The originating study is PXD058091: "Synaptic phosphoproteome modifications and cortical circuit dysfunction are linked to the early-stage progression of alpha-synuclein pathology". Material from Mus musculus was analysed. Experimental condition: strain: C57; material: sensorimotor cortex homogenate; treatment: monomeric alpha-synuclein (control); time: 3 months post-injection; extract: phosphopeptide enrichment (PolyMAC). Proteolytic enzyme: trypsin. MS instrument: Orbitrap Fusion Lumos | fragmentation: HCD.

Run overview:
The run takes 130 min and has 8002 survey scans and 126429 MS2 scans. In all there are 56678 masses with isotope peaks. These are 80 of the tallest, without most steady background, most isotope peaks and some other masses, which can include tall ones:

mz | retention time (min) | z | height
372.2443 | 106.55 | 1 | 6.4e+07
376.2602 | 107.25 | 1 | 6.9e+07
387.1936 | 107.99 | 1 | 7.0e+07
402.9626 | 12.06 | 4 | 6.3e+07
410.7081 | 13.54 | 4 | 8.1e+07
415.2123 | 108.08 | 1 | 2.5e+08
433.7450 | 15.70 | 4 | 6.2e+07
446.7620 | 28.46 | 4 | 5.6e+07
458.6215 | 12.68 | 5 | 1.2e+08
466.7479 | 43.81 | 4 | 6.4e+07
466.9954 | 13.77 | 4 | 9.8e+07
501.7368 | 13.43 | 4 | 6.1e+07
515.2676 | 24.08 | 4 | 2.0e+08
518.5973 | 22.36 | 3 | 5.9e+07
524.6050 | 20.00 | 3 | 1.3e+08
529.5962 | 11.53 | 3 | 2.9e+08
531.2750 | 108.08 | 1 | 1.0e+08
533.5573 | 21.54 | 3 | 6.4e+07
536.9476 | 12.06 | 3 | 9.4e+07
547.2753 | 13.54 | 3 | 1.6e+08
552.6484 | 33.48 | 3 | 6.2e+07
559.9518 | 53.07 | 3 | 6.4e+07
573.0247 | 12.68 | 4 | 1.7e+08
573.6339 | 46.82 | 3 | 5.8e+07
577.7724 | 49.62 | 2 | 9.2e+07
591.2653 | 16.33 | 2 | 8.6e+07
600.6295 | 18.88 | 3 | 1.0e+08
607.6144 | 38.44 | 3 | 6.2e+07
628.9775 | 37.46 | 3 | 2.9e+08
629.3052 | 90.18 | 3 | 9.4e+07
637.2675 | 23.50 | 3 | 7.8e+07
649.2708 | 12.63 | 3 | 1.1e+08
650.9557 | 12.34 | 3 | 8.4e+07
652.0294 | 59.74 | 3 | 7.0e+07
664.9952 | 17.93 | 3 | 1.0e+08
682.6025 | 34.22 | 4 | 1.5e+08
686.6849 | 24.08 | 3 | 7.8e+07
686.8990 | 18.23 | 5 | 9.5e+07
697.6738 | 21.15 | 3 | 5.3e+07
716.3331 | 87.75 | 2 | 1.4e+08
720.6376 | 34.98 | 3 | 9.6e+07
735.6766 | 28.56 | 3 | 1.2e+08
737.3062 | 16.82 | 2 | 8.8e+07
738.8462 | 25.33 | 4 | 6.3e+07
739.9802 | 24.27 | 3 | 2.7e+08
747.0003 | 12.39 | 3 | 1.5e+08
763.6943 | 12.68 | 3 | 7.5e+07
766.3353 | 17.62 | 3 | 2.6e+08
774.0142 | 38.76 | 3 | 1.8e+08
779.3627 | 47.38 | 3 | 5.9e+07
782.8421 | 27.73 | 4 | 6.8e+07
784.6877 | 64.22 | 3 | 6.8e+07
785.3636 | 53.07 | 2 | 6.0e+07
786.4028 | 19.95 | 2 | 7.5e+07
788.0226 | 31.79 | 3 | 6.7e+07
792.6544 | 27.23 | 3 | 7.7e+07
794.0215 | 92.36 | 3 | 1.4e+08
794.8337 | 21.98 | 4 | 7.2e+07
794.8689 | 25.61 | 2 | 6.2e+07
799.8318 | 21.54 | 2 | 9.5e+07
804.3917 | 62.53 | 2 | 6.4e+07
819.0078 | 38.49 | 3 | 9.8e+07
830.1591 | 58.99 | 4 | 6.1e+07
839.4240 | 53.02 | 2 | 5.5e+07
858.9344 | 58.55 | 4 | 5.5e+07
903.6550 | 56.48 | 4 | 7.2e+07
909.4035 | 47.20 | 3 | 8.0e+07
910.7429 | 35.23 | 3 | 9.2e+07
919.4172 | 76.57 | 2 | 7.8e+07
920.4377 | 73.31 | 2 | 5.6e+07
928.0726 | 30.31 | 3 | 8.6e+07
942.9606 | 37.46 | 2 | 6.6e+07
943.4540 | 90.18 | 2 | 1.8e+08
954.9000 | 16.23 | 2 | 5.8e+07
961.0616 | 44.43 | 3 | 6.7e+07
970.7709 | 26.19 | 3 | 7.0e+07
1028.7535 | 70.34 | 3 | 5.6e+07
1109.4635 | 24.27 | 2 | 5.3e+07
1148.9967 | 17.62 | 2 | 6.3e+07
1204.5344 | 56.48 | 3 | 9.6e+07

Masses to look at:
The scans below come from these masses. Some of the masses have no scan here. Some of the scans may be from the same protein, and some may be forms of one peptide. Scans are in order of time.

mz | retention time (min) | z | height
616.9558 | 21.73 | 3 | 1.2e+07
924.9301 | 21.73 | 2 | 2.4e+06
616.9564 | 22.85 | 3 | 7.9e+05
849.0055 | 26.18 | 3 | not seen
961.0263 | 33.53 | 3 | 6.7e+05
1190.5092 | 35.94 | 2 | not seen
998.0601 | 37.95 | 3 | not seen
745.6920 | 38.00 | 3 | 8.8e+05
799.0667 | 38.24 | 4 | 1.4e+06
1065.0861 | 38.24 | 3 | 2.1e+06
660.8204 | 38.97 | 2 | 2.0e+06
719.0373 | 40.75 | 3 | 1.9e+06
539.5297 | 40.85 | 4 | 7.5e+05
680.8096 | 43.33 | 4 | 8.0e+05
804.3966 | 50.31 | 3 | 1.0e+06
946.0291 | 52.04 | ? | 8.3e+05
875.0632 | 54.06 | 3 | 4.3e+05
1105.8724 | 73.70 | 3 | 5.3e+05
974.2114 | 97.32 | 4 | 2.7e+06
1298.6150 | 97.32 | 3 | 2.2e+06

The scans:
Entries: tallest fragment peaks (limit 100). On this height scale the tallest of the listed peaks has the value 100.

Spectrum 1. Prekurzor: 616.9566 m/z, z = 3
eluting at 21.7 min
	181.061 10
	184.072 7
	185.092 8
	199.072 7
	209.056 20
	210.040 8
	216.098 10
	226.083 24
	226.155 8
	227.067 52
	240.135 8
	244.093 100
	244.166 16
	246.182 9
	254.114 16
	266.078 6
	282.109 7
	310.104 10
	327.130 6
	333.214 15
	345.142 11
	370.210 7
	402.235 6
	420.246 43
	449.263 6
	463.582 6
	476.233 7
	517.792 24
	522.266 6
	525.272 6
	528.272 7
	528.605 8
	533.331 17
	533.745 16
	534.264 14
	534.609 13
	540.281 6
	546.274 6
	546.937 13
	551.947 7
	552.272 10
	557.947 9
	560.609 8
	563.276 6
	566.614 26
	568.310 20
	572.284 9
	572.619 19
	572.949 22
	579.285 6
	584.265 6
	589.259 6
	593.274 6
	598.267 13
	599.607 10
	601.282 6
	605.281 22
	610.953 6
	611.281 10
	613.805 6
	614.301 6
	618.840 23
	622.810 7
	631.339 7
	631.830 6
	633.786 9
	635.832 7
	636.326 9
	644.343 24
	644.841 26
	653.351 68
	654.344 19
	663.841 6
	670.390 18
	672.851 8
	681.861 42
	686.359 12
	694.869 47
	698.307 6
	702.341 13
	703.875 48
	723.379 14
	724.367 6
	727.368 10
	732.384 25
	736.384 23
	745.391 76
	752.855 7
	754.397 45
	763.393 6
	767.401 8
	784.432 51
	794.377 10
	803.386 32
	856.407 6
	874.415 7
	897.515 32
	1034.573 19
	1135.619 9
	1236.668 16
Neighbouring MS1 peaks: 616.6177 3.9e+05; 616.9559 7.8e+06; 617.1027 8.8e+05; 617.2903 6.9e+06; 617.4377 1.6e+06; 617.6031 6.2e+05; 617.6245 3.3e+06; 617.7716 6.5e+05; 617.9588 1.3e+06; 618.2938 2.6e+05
Assigned peaks: y2 +VK = 246.182, y3 +S = 333.214, y4 +S = 420.246, y5 +I = 533.331, y6 +H = 670.390, y7 +N = 784.432, y8 +I = 897.515, y8++ = 449.263, y9 +H = 1034.573, y9++ = 517.792, y10 +T = 1135.619, y10++ = 568.310, y11 +T = 1236.668, y11++ = 618.840, y12++ +S(ph) = 702.341, y13++ +T = 752.855, y14++ +T = 803.386, b2 +DQ = 244.093, b3 +T = 345.142, y4-H2O = 402.235, y7-NH3 = 767.401, y13-H3PO4++ = 703.875, y14-H3PO4++ = 754.397, y14-H2O++ = 794.377, b2-H2O = 226.083, b2-NH3 = 227.067, b3-H2O = 327.130, a2 = 216.098, precursor-H2O+++ = 610.953, precursor-NH3+++ = 611.281
Sequence: DQTTS(ph)TTHINHISSVK (very high)
Protein: Protein FAM171B (Fam171b, Q14CH0)

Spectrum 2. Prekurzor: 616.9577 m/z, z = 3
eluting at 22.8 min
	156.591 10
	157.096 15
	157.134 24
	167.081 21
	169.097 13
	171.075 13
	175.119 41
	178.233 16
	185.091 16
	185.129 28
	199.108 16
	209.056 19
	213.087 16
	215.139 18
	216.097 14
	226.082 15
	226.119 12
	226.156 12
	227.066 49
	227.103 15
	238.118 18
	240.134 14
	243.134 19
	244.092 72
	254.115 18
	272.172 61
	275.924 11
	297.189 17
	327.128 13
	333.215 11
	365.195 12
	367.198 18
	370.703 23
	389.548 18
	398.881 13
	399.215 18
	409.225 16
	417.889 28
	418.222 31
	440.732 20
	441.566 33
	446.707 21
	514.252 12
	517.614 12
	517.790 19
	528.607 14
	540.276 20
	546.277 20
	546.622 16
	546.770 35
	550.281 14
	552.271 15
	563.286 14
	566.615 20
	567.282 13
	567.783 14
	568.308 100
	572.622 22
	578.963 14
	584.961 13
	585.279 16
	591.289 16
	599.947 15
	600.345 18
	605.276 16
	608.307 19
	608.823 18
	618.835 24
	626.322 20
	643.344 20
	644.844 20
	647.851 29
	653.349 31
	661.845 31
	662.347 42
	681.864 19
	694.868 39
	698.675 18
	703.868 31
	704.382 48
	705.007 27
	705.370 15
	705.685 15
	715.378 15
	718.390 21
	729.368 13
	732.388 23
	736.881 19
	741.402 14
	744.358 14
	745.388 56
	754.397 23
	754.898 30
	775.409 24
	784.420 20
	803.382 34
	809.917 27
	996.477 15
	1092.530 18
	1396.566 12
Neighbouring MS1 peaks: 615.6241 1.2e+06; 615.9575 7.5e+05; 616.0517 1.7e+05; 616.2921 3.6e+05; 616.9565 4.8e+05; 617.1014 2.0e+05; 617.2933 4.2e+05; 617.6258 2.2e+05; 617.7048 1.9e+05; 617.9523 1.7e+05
The same precursor as scan 1. Recurring here: that scan's b2, y3, y7, y9++, y10++, y11++ and y14++.
Assigned peaks: y3 +SVK = 333.215, y7 = 784.420, y9++ +HI = 517.790, y10++ +T = 568.308, y11++ +T = 618.835, y14++ +TTS(ph) = 803.382, b2 +DQ = 244.092, y12-H3PO4++ = 653.349, y13-H3PO4++ = 703.868, y13-NH3++ = 744.358, y14-H3PO4++ = 754.397, b2-H2O = 226.082, b2-NH3 = 227.066, b3-H2O = 327.128, a2 = 216.097, internal HIN = 365.195, y14-H3PO4++ isotope = 754.898
Sequence: DQTTS(ph)TTHINHISSVK (moderate); or DQTT(ph)STTHINHISSVK (very low); or DQT(ph)TSTTHINHISSVK (very low)
Protein: Protein FAM171B (Fam171b, Q14CH0)

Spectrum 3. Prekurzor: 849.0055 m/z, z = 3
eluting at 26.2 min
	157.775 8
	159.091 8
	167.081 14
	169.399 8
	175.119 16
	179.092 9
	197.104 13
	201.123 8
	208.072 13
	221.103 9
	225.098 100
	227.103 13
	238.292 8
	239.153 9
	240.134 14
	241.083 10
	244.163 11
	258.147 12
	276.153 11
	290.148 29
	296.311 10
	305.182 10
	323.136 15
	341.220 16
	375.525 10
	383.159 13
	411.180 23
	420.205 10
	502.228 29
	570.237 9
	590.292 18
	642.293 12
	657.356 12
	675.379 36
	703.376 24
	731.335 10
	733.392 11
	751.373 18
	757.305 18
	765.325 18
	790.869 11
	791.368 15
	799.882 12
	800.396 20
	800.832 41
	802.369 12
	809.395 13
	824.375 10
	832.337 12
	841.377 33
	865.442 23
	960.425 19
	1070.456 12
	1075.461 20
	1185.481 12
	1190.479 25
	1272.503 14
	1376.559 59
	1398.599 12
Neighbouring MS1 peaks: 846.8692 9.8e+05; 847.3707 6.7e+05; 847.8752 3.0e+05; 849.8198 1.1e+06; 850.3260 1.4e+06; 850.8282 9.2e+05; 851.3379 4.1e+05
Assigned peaks: y1 +R = 175.119, y2 +D = 290.148, y4 +PD = 502.228, y7 +PNQ = 841.377, y10 +GGD = 1070.456, y11 +D = 1185.481, b6 = 590.292, b7 +I = 703.376, b2-NH3 = 197.104, a7 = 675.379, precursor++ = 1272.503
Sequence: RGSTTSIPS(ph)PQS(ph)DGGDPNQPDDR picked at isotope +1 (moderate)
Protein: Nucleotidyltransferase MB21D2 (Mb21d2, Q8C525), if the peptide is right

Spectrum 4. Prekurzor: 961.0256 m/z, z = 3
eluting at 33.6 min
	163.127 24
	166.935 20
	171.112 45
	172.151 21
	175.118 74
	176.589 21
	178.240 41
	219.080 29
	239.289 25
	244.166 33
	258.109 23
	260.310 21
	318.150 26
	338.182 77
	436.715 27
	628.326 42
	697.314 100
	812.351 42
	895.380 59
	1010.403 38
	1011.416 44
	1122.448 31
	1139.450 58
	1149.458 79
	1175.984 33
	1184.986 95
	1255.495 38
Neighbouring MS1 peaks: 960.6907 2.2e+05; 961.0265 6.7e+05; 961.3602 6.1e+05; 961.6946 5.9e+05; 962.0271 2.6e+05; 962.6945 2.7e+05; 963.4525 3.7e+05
Assigned peaks: y1 +R = 175.118, y2 +Y = 338.182, y5 +TEE = 697.314, b2 +GL = 171.112, b3 +M(ox) = 318.150, y7-H3PO4 = 895.380, y8-H3PO4 = 1010.403, y9-H3PO4 = 1139.450, internal M(ox)A = 219.080
Sequence: GLM(ox)AGGRPEGQYS(ph)EDEDT(ph)DTEEYR (moderate); or GLM(ox)AGGRPEGQY(ph)SEDEDT(ph)DTEEYR (very low)
Protein: Chaperone Ric-8A (Ric8a, Q3TIR3)

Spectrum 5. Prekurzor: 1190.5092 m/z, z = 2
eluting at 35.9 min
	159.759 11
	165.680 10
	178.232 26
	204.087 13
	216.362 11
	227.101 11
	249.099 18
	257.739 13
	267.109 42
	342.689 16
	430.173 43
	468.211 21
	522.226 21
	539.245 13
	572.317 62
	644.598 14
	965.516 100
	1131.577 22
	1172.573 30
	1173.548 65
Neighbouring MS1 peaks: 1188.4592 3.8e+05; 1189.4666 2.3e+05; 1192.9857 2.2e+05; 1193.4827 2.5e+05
Assigned peaks: y6 = 572.317, y10 = 965.516, b2 +EH = 267.109, b3 +Y = 430.173, y12-H3PO4 = 1131.577, b2-H2O = 249.099
Sequence: EHYPVSSPSS(ph)PS(ph)PPAQPGGVSR (very low); or EHYPVSS(ph)PSSPS(ph)PPAQPGGVSR (very low); or EHYPVSSPS(ph)SPS(ph)PPAQPGGVSR (very low); or EHYPVS(ph)SPSSPS(ph)PPAQPGGVSR (very low)
Protein: Ankyrin repeat domain-containing protein 17 (Ankrd17, Q99NH0), if the peptide is right

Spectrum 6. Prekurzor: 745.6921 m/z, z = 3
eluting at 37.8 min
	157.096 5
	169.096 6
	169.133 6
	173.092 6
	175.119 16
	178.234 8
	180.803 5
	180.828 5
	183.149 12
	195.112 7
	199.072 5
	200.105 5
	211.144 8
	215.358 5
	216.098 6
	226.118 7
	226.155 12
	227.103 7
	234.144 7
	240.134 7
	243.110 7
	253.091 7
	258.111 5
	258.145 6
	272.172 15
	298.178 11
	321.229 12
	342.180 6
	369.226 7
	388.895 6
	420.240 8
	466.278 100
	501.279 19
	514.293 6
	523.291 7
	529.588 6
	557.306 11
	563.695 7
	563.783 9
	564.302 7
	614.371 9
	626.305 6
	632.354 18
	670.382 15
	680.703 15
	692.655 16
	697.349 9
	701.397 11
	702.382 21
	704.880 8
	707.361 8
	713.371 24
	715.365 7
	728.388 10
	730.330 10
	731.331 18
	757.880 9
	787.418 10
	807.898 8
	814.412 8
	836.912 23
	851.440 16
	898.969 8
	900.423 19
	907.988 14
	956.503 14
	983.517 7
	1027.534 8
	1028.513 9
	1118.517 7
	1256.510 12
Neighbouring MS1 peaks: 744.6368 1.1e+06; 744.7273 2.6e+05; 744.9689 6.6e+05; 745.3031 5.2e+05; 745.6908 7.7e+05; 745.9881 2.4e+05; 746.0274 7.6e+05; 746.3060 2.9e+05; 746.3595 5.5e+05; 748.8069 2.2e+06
Assigned peaks: y1 +R = 175.119, y2 +P = 272.172, y3 +P = 369.226, y4 +P = 466.278, y6 +PS(ph) = 730.330, b2 +KP = 226.155, y6-H3PO4 = 632.354, b3-H2O = 321.229, b6-NH3++ = 298.178
Sequence: KPLSVSPSTDGLRS(ph)PS(ph)PPPR (very low); or KPLSVS(ph)PSTDGLRSPS(ph)PPPR (very low); or KPLS(ph)VSPSTDGLRSPS(ph)PPPR (very low); or KPLSVSPS(ph)TDGLRSPS(ph)PPPR (very low)
Protein: Isoform 2 of Sorbin and SH3 domain-containing protein 2 (Sorbs2, Q3UTJ2-2) (or a close relative), if the peptide is right

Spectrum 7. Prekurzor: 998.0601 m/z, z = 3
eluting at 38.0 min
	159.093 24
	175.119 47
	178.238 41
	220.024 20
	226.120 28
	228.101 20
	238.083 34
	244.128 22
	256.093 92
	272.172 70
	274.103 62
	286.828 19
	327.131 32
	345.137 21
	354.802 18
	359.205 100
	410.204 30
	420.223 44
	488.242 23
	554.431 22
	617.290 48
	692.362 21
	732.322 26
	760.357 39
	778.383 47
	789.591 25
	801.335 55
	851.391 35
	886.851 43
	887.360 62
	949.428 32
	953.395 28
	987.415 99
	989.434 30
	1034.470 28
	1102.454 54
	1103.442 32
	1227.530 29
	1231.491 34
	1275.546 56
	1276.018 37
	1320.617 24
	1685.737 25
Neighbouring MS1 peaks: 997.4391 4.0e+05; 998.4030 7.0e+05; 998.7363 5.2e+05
Assigned peaks: y1 +R = 175.119, y2 +P = 272.172, y3 +S = 359.205, y4 +E = 488.242, y5 +E = 617.290, y6 +D = 732.322, y23++ = 1276.018, b3 +DGT = 274.103, b4 +A = 345.137, b9 = 851.391, y7-H3PO4 = 801.335, y8-H3PO4 = 987.415, y9-H3PO4 = 1102.454, y10-H3PO4 = 1231.491, y16-H3PO4++ = 886.851, y24-H3PO4++ = 1275.546, b3-H2O = 256.093, b4-H2O = 327.131, internal PQ = 226.120, internal PPQS = 410.204, internal PPPQ = 420.223, imm W = 159.093, y16-H3PO4++ isotope = 887.360
Sequence: DGTAPPPQSPSSPGSGQDEDWS(ph)DEESPR (high)
Protein: Protein kinase C and casein kinase II substrate protein 3 (Pacsin3, Q99JB8)

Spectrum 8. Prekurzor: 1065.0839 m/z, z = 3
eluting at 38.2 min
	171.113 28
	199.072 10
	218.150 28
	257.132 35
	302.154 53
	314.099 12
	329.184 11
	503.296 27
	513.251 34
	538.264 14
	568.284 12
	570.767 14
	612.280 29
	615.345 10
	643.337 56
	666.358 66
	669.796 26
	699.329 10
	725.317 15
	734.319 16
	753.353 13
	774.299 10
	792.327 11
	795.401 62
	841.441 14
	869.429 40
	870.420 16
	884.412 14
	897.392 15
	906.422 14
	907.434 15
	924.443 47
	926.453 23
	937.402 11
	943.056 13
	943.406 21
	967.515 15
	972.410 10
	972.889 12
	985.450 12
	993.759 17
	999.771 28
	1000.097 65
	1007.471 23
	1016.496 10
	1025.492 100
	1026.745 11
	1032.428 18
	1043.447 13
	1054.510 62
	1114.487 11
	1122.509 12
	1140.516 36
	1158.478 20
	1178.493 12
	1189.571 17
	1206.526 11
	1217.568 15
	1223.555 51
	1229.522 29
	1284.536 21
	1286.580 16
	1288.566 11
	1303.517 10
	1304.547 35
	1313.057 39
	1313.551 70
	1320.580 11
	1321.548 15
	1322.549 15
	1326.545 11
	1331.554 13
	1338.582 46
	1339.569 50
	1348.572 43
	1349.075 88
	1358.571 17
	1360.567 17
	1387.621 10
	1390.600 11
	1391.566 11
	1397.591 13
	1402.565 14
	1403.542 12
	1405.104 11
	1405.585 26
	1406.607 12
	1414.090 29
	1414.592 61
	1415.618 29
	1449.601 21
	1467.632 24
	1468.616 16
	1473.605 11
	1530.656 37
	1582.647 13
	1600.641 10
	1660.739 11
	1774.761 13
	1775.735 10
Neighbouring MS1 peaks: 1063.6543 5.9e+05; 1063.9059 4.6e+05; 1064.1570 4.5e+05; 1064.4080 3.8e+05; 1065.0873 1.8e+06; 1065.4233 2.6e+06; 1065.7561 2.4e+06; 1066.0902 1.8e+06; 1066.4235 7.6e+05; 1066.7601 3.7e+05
Assigned peaks: y2 +AK = 218.150, y4 +RE = 503.296, y5 +Y = 666.358, y6 +E = 795.401, y7 +E = 924.443, y8 +T = 1025.492, y8++ = 513.251, y9 +D = 1140.516, y9++ = 570.767, y10 +T(ph) = 1321.548, b2 +GL = 171.113, b3 +M = 302.154, b7 = 643.337, b9 +PE = 869.429, b10 +G = 926.453, b11 +Q = 1054.510, b12 +Y = 1217.568, y3-H2O = 329.184, y7-H2O = 906.422, y8-H2O = 1007.471, y9-H2O = 1122.509, y10-H3PO4 = 1223.555, y10-H2O = 1303.517, y10-H3PO4++ = 612.280, y11-H3PO4 = 1338.582, y11-H3PO4++ = 669.796, y12-H3PO4 = 1467.632, y12-H3PO4++ = 734.319, y12-H2O++ = 774.299, y13-H3PO4 = 1582.647, b13-H3PO4 = 1286.580, b15-H3PO4 = 1530.656, a9 = 841.441, precursor-H3PO4+++ = 1032.428, y10 isotope = 1322.549
Sequence: GLMAGGRPEGQYS(ph)EDEDT(ph)DTEEYREAK (very high)
Protein: Chaperone Ric-8A (Ric8a, Q3TIR3)

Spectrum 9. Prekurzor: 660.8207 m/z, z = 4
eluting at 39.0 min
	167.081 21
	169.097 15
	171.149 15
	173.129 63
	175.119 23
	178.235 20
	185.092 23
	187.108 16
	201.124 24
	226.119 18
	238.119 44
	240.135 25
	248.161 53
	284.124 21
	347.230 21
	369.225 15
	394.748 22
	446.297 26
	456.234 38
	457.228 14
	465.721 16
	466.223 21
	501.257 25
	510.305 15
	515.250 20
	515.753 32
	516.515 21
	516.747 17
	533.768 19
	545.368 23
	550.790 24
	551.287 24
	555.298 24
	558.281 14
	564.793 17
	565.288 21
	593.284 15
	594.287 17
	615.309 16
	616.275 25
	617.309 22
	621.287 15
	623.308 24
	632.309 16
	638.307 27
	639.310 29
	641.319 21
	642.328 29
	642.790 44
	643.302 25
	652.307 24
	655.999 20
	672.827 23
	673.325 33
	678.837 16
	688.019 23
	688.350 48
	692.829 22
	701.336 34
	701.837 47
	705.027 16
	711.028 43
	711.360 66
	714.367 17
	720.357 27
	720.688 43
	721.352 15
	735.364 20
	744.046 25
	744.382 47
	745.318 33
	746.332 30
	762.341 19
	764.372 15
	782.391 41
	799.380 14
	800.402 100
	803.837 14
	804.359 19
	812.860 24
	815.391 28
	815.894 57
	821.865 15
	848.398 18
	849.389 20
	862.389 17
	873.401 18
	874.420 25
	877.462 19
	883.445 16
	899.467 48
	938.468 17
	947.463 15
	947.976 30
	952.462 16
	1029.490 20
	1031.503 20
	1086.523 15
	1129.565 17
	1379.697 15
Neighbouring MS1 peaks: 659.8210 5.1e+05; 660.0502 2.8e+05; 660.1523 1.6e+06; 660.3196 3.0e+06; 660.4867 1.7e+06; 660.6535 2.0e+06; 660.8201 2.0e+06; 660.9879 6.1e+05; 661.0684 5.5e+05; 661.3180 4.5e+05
Assigned peaks: y1 +R = 175.119, y4 +GSH = 456.234, y5 +V = 555.298, y6 +S = 642.328, y8 +GT = 800.402, y9 +V = 899.467, y14++ = 678.837, y15++ +A = 714.367, y22+++ = 744.046, b5 = 621.287, b11++ = 642.790, b15++ = 821.865, y8-H2O = 782.391, b10-H3PO4++ = 558.281, b15-H2O++ = 812.860, b16-H2O++ = 862.389, a5 = 593.284, y22+++ isotope = 744.382
Sequence: SRS(ph)PLDKDAYAPSSSVVGTSVGSHR (very low); or S(ph)RSPLDKDAYAPSSSVVGTSVGSHR (very low); or SRSPLDKDAY(ph)APSSSVVGTSVGSHR (very low)
Protein: RNA-binding protein 15 (Rbm15, Q0VBL3)

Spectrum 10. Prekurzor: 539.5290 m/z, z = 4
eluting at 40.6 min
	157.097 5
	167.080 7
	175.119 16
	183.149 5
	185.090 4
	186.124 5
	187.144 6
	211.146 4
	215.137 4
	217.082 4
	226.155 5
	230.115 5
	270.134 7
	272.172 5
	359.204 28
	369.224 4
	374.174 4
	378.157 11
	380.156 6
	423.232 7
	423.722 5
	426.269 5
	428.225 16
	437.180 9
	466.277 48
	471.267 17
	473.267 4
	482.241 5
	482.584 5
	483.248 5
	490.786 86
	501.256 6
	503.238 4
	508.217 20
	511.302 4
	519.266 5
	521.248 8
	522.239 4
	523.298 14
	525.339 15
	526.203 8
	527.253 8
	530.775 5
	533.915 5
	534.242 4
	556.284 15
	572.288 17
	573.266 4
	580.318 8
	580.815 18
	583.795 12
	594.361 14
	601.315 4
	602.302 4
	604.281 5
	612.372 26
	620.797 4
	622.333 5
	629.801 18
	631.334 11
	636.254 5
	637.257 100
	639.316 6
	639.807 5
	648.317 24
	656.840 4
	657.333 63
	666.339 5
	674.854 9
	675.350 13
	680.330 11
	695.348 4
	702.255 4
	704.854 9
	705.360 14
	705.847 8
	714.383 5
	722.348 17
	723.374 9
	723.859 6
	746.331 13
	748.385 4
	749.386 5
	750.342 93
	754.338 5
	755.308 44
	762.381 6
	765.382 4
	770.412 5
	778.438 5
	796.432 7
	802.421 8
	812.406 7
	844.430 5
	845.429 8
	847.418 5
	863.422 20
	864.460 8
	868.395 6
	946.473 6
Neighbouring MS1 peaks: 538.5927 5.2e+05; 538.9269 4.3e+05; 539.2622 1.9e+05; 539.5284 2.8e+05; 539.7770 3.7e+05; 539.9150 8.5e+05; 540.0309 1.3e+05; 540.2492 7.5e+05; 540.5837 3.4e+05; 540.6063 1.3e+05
Assigned peaks: y1 +R = 175.119, y2 +P = 272.172, y3 +P = 369.224, y4 +P = 466.277, y10++ = 572.288, y11++ +D = 629.801, y12++ +T = 680.330, b2 +KP = 226.155, b4 +LS = 426.269, b5 +V = 525.339, b6 +S = 612.372, y10-H3PO4++ = 523.298, y11-H3PO4++ = 580.815, y11-H2O++ = 620.797, y12-H3PO4++ = 631.334, y13-H3PO4++ = 674.854, y14-H3PO4++ = 723.374, b6-H2O = 594.361, b16-H3PO4++ = 796.432, y13-H3PO4++ isotope = 675.350
Sequence: KPLSVSPSTDGLRSPS(ph)PPPR (moderate); or KPLSVSPSTDGLRS(ph)PSPPPR (very low)
Protein: Isoform 2 of Sorbin and SH3 domain-containing protein 2 (Sorbs2, Q3UTJ2-2) (or a close relative)

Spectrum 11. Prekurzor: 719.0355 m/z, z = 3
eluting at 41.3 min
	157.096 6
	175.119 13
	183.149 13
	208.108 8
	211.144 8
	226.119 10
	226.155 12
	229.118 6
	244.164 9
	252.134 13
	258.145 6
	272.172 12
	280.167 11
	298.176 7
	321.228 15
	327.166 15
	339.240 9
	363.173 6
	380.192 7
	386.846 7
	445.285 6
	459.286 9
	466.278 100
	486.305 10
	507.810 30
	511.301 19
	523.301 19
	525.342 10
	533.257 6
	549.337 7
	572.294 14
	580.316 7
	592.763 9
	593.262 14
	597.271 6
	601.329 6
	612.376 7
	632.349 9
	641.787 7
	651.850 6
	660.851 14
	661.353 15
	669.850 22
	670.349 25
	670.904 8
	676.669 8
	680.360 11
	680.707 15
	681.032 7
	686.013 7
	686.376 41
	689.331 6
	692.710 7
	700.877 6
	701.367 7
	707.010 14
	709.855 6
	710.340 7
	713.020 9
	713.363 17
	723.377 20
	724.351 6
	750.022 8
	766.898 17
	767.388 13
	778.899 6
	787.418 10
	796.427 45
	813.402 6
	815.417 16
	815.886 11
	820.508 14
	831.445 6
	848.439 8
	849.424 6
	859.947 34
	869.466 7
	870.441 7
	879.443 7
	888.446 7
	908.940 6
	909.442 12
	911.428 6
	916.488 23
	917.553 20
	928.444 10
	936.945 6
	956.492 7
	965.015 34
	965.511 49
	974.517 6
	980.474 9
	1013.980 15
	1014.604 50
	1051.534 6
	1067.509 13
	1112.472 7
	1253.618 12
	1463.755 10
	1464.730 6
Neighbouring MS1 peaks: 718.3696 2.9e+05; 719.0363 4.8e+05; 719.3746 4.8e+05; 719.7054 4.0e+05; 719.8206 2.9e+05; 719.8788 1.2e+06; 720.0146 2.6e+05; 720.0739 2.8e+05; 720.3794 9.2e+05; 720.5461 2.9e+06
Assigned peaks: y1 +R = 175.119, y2 +P = 272.172, y4 +PP = 466.278, y10++ = 572.294, y15++ = 815.886, y17++ +SV = 908.940, b2 +KP = 226.155, b3 +L = 339.240, b5 +SV = 525.342, b6 +S = 612.376, y6-H3PO4 = 632.349, y10-H3PO4++ = 523.301, y14-H3PO4++ = 723.377, y15-H3PO4++ = 766.898, y17-H3PO4++ = 859.947, y18-H3PO4++ = 916.488, y19-H3PO4++ = 965.015, b3-H2O = 321.228, b6-NH3++ = 298.176, b16-H3PO4++ = 796.427, precursor-H3PO4+++ = 686.376, precursor-NH3+++ = 713.363, y17++ isotope = 909.442, y19-H3PO4++ isotope = 965.511
Sequence: KPLSVSPSTDGLRSPS(ph)PPPR (high); or KPLSVSPSTDGLRS(ph)PSPPPR (very low)
Protein: Isoform 2 of Sorbin and SH3 domain-containing protein 2 (Sorbs2, Q3UTJ2-2) (or a close relative)

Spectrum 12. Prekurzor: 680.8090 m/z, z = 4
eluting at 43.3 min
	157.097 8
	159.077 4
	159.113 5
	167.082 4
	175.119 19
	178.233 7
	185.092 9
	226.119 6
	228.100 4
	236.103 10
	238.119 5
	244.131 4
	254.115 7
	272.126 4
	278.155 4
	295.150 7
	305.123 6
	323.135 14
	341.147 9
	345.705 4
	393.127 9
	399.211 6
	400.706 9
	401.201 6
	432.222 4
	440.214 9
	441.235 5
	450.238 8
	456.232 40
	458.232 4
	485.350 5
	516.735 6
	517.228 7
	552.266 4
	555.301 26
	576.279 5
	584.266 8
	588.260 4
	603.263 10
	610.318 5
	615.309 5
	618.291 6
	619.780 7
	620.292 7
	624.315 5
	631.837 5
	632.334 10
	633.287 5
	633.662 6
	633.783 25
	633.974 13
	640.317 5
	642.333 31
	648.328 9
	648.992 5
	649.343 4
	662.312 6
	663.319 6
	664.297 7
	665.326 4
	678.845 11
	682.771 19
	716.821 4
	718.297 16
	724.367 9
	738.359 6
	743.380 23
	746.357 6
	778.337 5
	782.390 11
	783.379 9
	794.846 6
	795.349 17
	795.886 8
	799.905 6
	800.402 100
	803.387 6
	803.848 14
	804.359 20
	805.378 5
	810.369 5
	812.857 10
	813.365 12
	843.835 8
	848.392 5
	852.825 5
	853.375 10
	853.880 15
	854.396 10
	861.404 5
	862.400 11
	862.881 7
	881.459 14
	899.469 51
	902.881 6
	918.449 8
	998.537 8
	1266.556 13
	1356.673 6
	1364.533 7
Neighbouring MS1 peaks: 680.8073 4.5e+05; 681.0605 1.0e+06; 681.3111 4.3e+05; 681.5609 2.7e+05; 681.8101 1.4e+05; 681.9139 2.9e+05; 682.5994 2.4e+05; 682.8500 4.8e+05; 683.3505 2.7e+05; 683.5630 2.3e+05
Assigned peaks: y1 +R = 175.119, y3 +SH = 399.211, y4 +G = 456.232, y5 +V = 555.301, y5++ = 278.155, y6 +S = 642.333, y7 +T = 743.380, y8 +G = 800.402, y8++ = 400.706, y9 +V = 899.469, y9++ = 450.238, y10 +V = 998.537, y14 = 1356.673, y14++ = 678.845, b11 = 1364.533, b11++ = 682.771, y2-NH3 = 295.150, y6-H2O = 624.315, y8-H2O = 782.390, y8-NH3 = 783.379, y9-H2O = 881.459, y9-H2O++ = 441.235, b3-H3PO4 = 393.127, b5-H3PO4 = 603.263, b6-H3PO4 = 718.297, b9-H3PO4++ = 516.735, b11-H3PO4 = 1266.556, b11-H3PO4++ = 633.783, b15-H3PO4++ = 812.857, internal VG = 157.097, internal GT = 159.077, internal PS-H2O = 167.082, internal PS = 185.092, internal DK = 244.131, internal PSS-H2O = 254.115, internal PSS = 272.126, b15-H3PO4++ isotope = 813.365
Sequence: S(ph)RS(ph)PLDKDAYAPSSSVVGTSVGSHR (very high)
Protein: RNA-binding protein 15 (Rbm15, Q0VBL3)

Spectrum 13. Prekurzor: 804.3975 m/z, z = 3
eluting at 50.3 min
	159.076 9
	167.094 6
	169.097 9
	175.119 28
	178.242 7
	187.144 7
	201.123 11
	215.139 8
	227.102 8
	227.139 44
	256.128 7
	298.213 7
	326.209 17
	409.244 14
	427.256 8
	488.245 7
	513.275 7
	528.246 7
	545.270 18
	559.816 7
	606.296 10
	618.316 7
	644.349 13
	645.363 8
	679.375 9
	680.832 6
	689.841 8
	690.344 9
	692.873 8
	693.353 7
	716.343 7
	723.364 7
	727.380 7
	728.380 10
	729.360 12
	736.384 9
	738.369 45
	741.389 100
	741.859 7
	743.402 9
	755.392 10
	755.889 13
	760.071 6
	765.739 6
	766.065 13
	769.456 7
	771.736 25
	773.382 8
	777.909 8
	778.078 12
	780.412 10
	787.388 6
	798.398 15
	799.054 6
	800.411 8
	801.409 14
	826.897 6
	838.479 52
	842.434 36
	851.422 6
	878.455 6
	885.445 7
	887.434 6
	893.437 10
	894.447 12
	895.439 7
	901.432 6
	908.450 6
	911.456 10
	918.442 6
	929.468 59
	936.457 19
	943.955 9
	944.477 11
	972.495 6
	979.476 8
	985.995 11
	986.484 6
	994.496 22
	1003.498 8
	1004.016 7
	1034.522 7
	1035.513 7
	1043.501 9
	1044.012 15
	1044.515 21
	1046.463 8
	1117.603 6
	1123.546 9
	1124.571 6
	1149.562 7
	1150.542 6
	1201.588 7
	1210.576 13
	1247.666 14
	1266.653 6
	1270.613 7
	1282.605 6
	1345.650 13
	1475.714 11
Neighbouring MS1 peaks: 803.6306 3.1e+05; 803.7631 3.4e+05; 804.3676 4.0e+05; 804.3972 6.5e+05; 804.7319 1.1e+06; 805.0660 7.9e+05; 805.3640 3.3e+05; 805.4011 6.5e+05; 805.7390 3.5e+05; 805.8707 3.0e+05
Assigned peaks: y1 +R = 175.119, y4 +PTD = 488.245, y5 +G = 545.270, y7 +PV = 741.389, y8 +T = 842.434, y9 +S = 929.468, y11 +GH = 1123.546, y12 +S = 1210.576, y14++ +PA = 689.841, y15 +P = 1475.714, y15++ = 738.369, y20++ = 1043.501, y22++ +LV = 1149.562, b2 +(ac)-AL = 227.139, b3 +V = 326.209, b4 +T = 427.256, b7 +VSR = 769.456, b8 +S(ph) = 936.457, b11 +PPA = 1201.588, b13 +SG = 1345.650, b14++ +H = 741.859, y5-NH3 = 528.246, y9-H2O = 911.456, y14-H2O++ = 680.832, y15-H2O++ = 729.360, y18-H3PO4++ = 894.447, y20-H3PO4++ = 994.496, b4-H2O = 409.244, b8-H3PO4 = 838.479, b8-H2O = 918.442, b12-H2O = 1270.613, b13-H3PO4 = 1247.666, b14-H3PO4++ = 692.873, b15-H3PO4++ = 736.384, b16-H2O++ = 826.897, a3 = 298.213, precursor-H3PO4+++ = 771.736, precursor-H2O+++ = 798.398, internal AS = 159.076, internal PA = 169.097, internal VT = 201.123, internal PAS = 256.128, y14++ isotope = 690.344
Sequence: (ac)-ALVTVSRS(ph)PPASGHSTPVGPTDR (high); or (ac)-ALVTVS(ph)RSPPASGHSTPVGPTDR (very low)
Protein: protein-serine/threonine phosphatase (Ssh3, A0A498WGL8)

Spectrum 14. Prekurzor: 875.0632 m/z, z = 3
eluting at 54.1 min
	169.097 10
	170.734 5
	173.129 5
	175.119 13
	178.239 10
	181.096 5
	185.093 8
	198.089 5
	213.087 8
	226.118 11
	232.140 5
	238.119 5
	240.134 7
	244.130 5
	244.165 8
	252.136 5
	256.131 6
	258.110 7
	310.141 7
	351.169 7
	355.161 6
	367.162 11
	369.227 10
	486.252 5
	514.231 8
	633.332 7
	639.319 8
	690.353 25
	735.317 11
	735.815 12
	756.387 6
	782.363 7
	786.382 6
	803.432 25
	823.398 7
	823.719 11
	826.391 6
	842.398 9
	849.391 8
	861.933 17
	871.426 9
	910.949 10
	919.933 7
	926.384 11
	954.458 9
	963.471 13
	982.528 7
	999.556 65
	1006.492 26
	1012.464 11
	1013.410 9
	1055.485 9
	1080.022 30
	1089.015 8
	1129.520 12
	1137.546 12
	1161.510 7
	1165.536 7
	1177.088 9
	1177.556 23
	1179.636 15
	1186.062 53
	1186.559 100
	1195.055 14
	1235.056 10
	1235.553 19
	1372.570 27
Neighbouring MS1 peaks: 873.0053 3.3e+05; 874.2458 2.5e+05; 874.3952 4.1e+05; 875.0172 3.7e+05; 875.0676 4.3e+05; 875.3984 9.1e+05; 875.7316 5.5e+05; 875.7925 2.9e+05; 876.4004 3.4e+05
Assigned peaks: y1 +R = 175.119, y2 +G = 232.140, y7 = 633.332, y8 +G = 690.353, y9 +L = 803.432, y11 +PV = 999.556, y13++ +PT(ph) = 639.319, y20++ = 1055.485, y23++ +PDF = 1235.056, b3 +GPP = 252.136, b4 +D = 367.162, b5 +F = 514.231, y11-NH3 = 982.528, y13-H3PO4 = 1179.636, y17-H3PO4++ = 861.933, y20-H3PO4++ = 1006.492, y21-H3PO4++ = 1080.022, y22-H3PO4++ = 1137.546, y23-H3PO4++ = 1186.062, precursor-H3PO4+++ = 842.398, internal PD-CO = 185.093, internal PD = 213.087, internal SVG-H2O = 226.118, internal SVG = 244.130, internal PPD = 310.141, y23-H3PO4++ isotope = 1186.559, y23++ isotope = 1235.553
Sequence: GPPDFSSDEEREPT(ph)PVLGSGASVGR (high)
Protein: Lamina-associated polypeptide 2, isoforms beta/delta/epsilon/gamma (Tmpo, Q61029)

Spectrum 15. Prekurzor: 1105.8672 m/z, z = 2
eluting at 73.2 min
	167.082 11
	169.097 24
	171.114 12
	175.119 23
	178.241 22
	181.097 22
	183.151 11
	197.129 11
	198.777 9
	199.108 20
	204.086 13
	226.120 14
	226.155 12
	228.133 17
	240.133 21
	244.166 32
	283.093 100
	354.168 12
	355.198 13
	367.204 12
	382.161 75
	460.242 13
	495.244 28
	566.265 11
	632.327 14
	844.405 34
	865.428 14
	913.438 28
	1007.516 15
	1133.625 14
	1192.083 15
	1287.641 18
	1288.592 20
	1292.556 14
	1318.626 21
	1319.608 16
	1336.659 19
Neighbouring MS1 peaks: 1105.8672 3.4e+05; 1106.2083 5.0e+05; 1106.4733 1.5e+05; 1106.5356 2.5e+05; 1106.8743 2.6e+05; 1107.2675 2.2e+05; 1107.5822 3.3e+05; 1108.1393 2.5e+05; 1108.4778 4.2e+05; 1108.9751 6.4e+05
Assigned peaks: -
Sequence: none found

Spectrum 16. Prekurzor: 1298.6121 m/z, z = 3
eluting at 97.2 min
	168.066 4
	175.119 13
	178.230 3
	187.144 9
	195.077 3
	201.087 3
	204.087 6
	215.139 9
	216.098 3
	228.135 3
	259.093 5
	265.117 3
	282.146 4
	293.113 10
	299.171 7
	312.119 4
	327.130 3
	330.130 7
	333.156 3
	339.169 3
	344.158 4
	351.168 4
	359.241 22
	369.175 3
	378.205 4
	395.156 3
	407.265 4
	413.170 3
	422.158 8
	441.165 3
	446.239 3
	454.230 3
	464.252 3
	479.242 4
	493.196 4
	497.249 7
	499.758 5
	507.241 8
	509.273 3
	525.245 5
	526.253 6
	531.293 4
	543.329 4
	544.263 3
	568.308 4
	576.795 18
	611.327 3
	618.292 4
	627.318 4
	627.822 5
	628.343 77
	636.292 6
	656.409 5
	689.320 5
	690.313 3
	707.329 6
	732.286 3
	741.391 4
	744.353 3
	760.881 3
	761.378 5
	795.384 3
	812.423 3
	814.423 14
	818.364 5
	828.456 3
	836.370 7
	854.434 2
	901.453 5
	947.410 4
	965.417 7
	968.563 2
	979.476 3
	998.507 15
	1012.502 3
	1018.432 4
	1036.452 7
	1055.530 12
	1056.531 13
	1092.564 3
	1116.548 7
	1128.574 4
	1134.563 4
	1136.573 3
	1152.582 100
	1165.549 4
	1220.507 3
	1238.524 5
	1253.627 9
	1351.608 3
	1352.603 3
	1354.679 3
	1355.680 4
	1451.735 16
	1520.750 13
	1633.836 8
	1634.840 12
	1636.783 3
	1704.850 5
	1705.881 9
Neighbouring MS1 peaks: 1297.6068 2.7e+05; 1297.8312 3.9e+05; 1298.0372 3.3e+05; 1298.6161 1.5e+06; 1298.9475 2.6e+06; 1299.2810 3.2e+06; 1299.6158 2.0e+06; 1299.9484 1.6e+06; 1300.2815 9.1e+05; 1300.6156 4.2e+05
Assigned peaks: y1 +R = 175.119, y3 +AL = 359.241, y5 +GD = 531.293, y6 +P = 628.343, y7 +W = 814.423, y8 +S = 901.453, y9 +P = 998.507, y9++ = 499.758, y10 +G = 1055.530, y11 +P = 1152.582, y11++ = 576.795, y12 +T = 1253.627, y12++ = 627.318, y13 +T = 1354.679, y14 +P = 1451.735, b2 +TL = 215.139, b3 +Y = 378.205, b4 +E = 507.241, b5 +E = 636.292, b6 +A = 707.329, b7 +E = 836.370, b8 +E = 965.417, b9 +A = 1036.452, b11 +SD = 1238.524, b12 +I = 1351.608, y11-H2O = 1134.563, y15-H3PO4 = 1520.750, y15-H3PO4++ = 760.881, y16-H3PO4 = 1633.836, b6-H2O = 689.320, b7-H2O = 818.364, b8-H2O = 947.410, b9-H2O = 1018.432, b11-H2O = 1220.507, a2 = 187.144, internal EA = 201.087, internal SQ = 216.098, internal QV = 228.135, internal EE = 259.093, internal YE-CO = 265.117, internal YE = 293.113, internal QVA = 299.171, internal EEA-H2O = 312.119, internal EEA = 330.130, internal PGPS = 339.169, internal SQQ = 344.158, internal YEE = 422.158, internal PTTPG = 454.230, internal YEEA = 493.196, internal PGPSW = 525.245, y12++ isotope = 627.822, y15-H3PO4++ isotope = 761.378, y10 isotope = 1056.531, b12 isotope = 1352.603, y13 isotope = 1355.680, y16-H3PO4 isotope = 1634.840
Sequence: TLYEEAEEASDISQQVANLAIS(ph)PTTPGPSWPGDALR (very high)
Protein: Neurochondrin (Ncdn, Q9Z0E0)

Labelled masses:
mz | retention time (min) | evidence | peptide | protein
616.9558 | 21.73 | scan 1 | DQTTS(ph)TTHINHISSVK | Fam171b
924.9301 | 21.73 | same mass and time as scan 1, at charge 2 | DQTTS(ph)TTHINHISSVK | Fam171b
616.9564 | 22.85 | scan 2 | DQTTS(ph)TTHINHISSVK (site uncertain) | Fam171b
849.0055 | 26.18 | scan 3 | RGSTTSIPS(ph)PQS(ph)DGGDPNQPDDR picked at isotope +1 (uncertain) | Mb21d2, if the peptide is right
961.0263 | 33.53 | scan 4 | GLM(ox)AGGRPEGQYS(ph)EDEDT(ph)DTEEYR (site uncertain) | Ric8a
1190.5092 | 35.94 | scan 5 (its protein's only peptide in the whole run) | EHYPVSSPSS(ph)PS(ph)PPAQPGGVSR (only a guess) | Ankrd17, if the peptide is right (rests on one peptide)
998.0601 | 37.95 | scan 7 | DGTAPPPQSPSSPGSGQDEDWS(ph)DEESPR | Pacsin3
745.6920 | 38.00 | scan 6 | KPLSVSPSTDGLRS(ph)PS(ph)PPPR (only a guess) | Sorbs2 (or a close relative), if the peptide is right
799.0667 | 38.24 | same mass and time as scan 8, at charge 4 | GLMAGGRPEGQYS(ph)EDEDT(ph)DTEEYREAK | Ric8a
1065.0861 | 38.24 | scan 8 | GLMAGGRPEGQYS(ph)EDEDT(ph)DTEEYREAK | Ric8a
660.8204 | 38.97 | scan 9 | SRS(ph)PLDKDAYAPSSSVVGTSVGSHR (site uncertain) | Rbm15
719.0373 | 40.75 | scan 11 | KPLSVSPSTDGLRSPS(ph)PPPR (site uncertain) | Sorbs2 (or a close relative)
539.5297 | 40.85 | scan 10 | KPLSVSPSTDGLRSPS(ph)PPPR (site uncertain) | Sorbs2 (or a close relative)
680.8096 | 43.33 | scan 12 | S(ph)RS(ph)PLDKDAYAPSSSVVGTSVGSHR | Rbm15
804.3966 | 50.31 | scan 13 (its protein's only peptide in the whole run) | (ac)-ALVTVSRS(ph)PPASGHSTPVGPTDR (site uncertain) | Ssh3 (rests on one peptide)
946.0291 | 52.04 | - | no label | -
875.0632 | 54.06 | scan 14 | GPPDFSSDEEREPT(ph)PVLGSGASVGR | Tmpo
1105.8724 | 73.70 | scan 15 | no label | -
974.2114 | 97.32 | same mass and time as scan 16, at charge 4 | TLYEEAEEASDISQQVANLAIS(ph)PTTPGPSWPGDALR | Ncdn
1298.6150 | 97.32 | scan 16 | TLYEEAEEASDISQQVANLAIS(ph)PTTPGPSWPGDALR | Ncdn

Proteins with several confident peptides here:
- Scans 4 and 8: 2 peptides of Chaperone Ric-8A (Ric8a, Q3TIR3). These scans cover residues 423-449 of its 530 residues.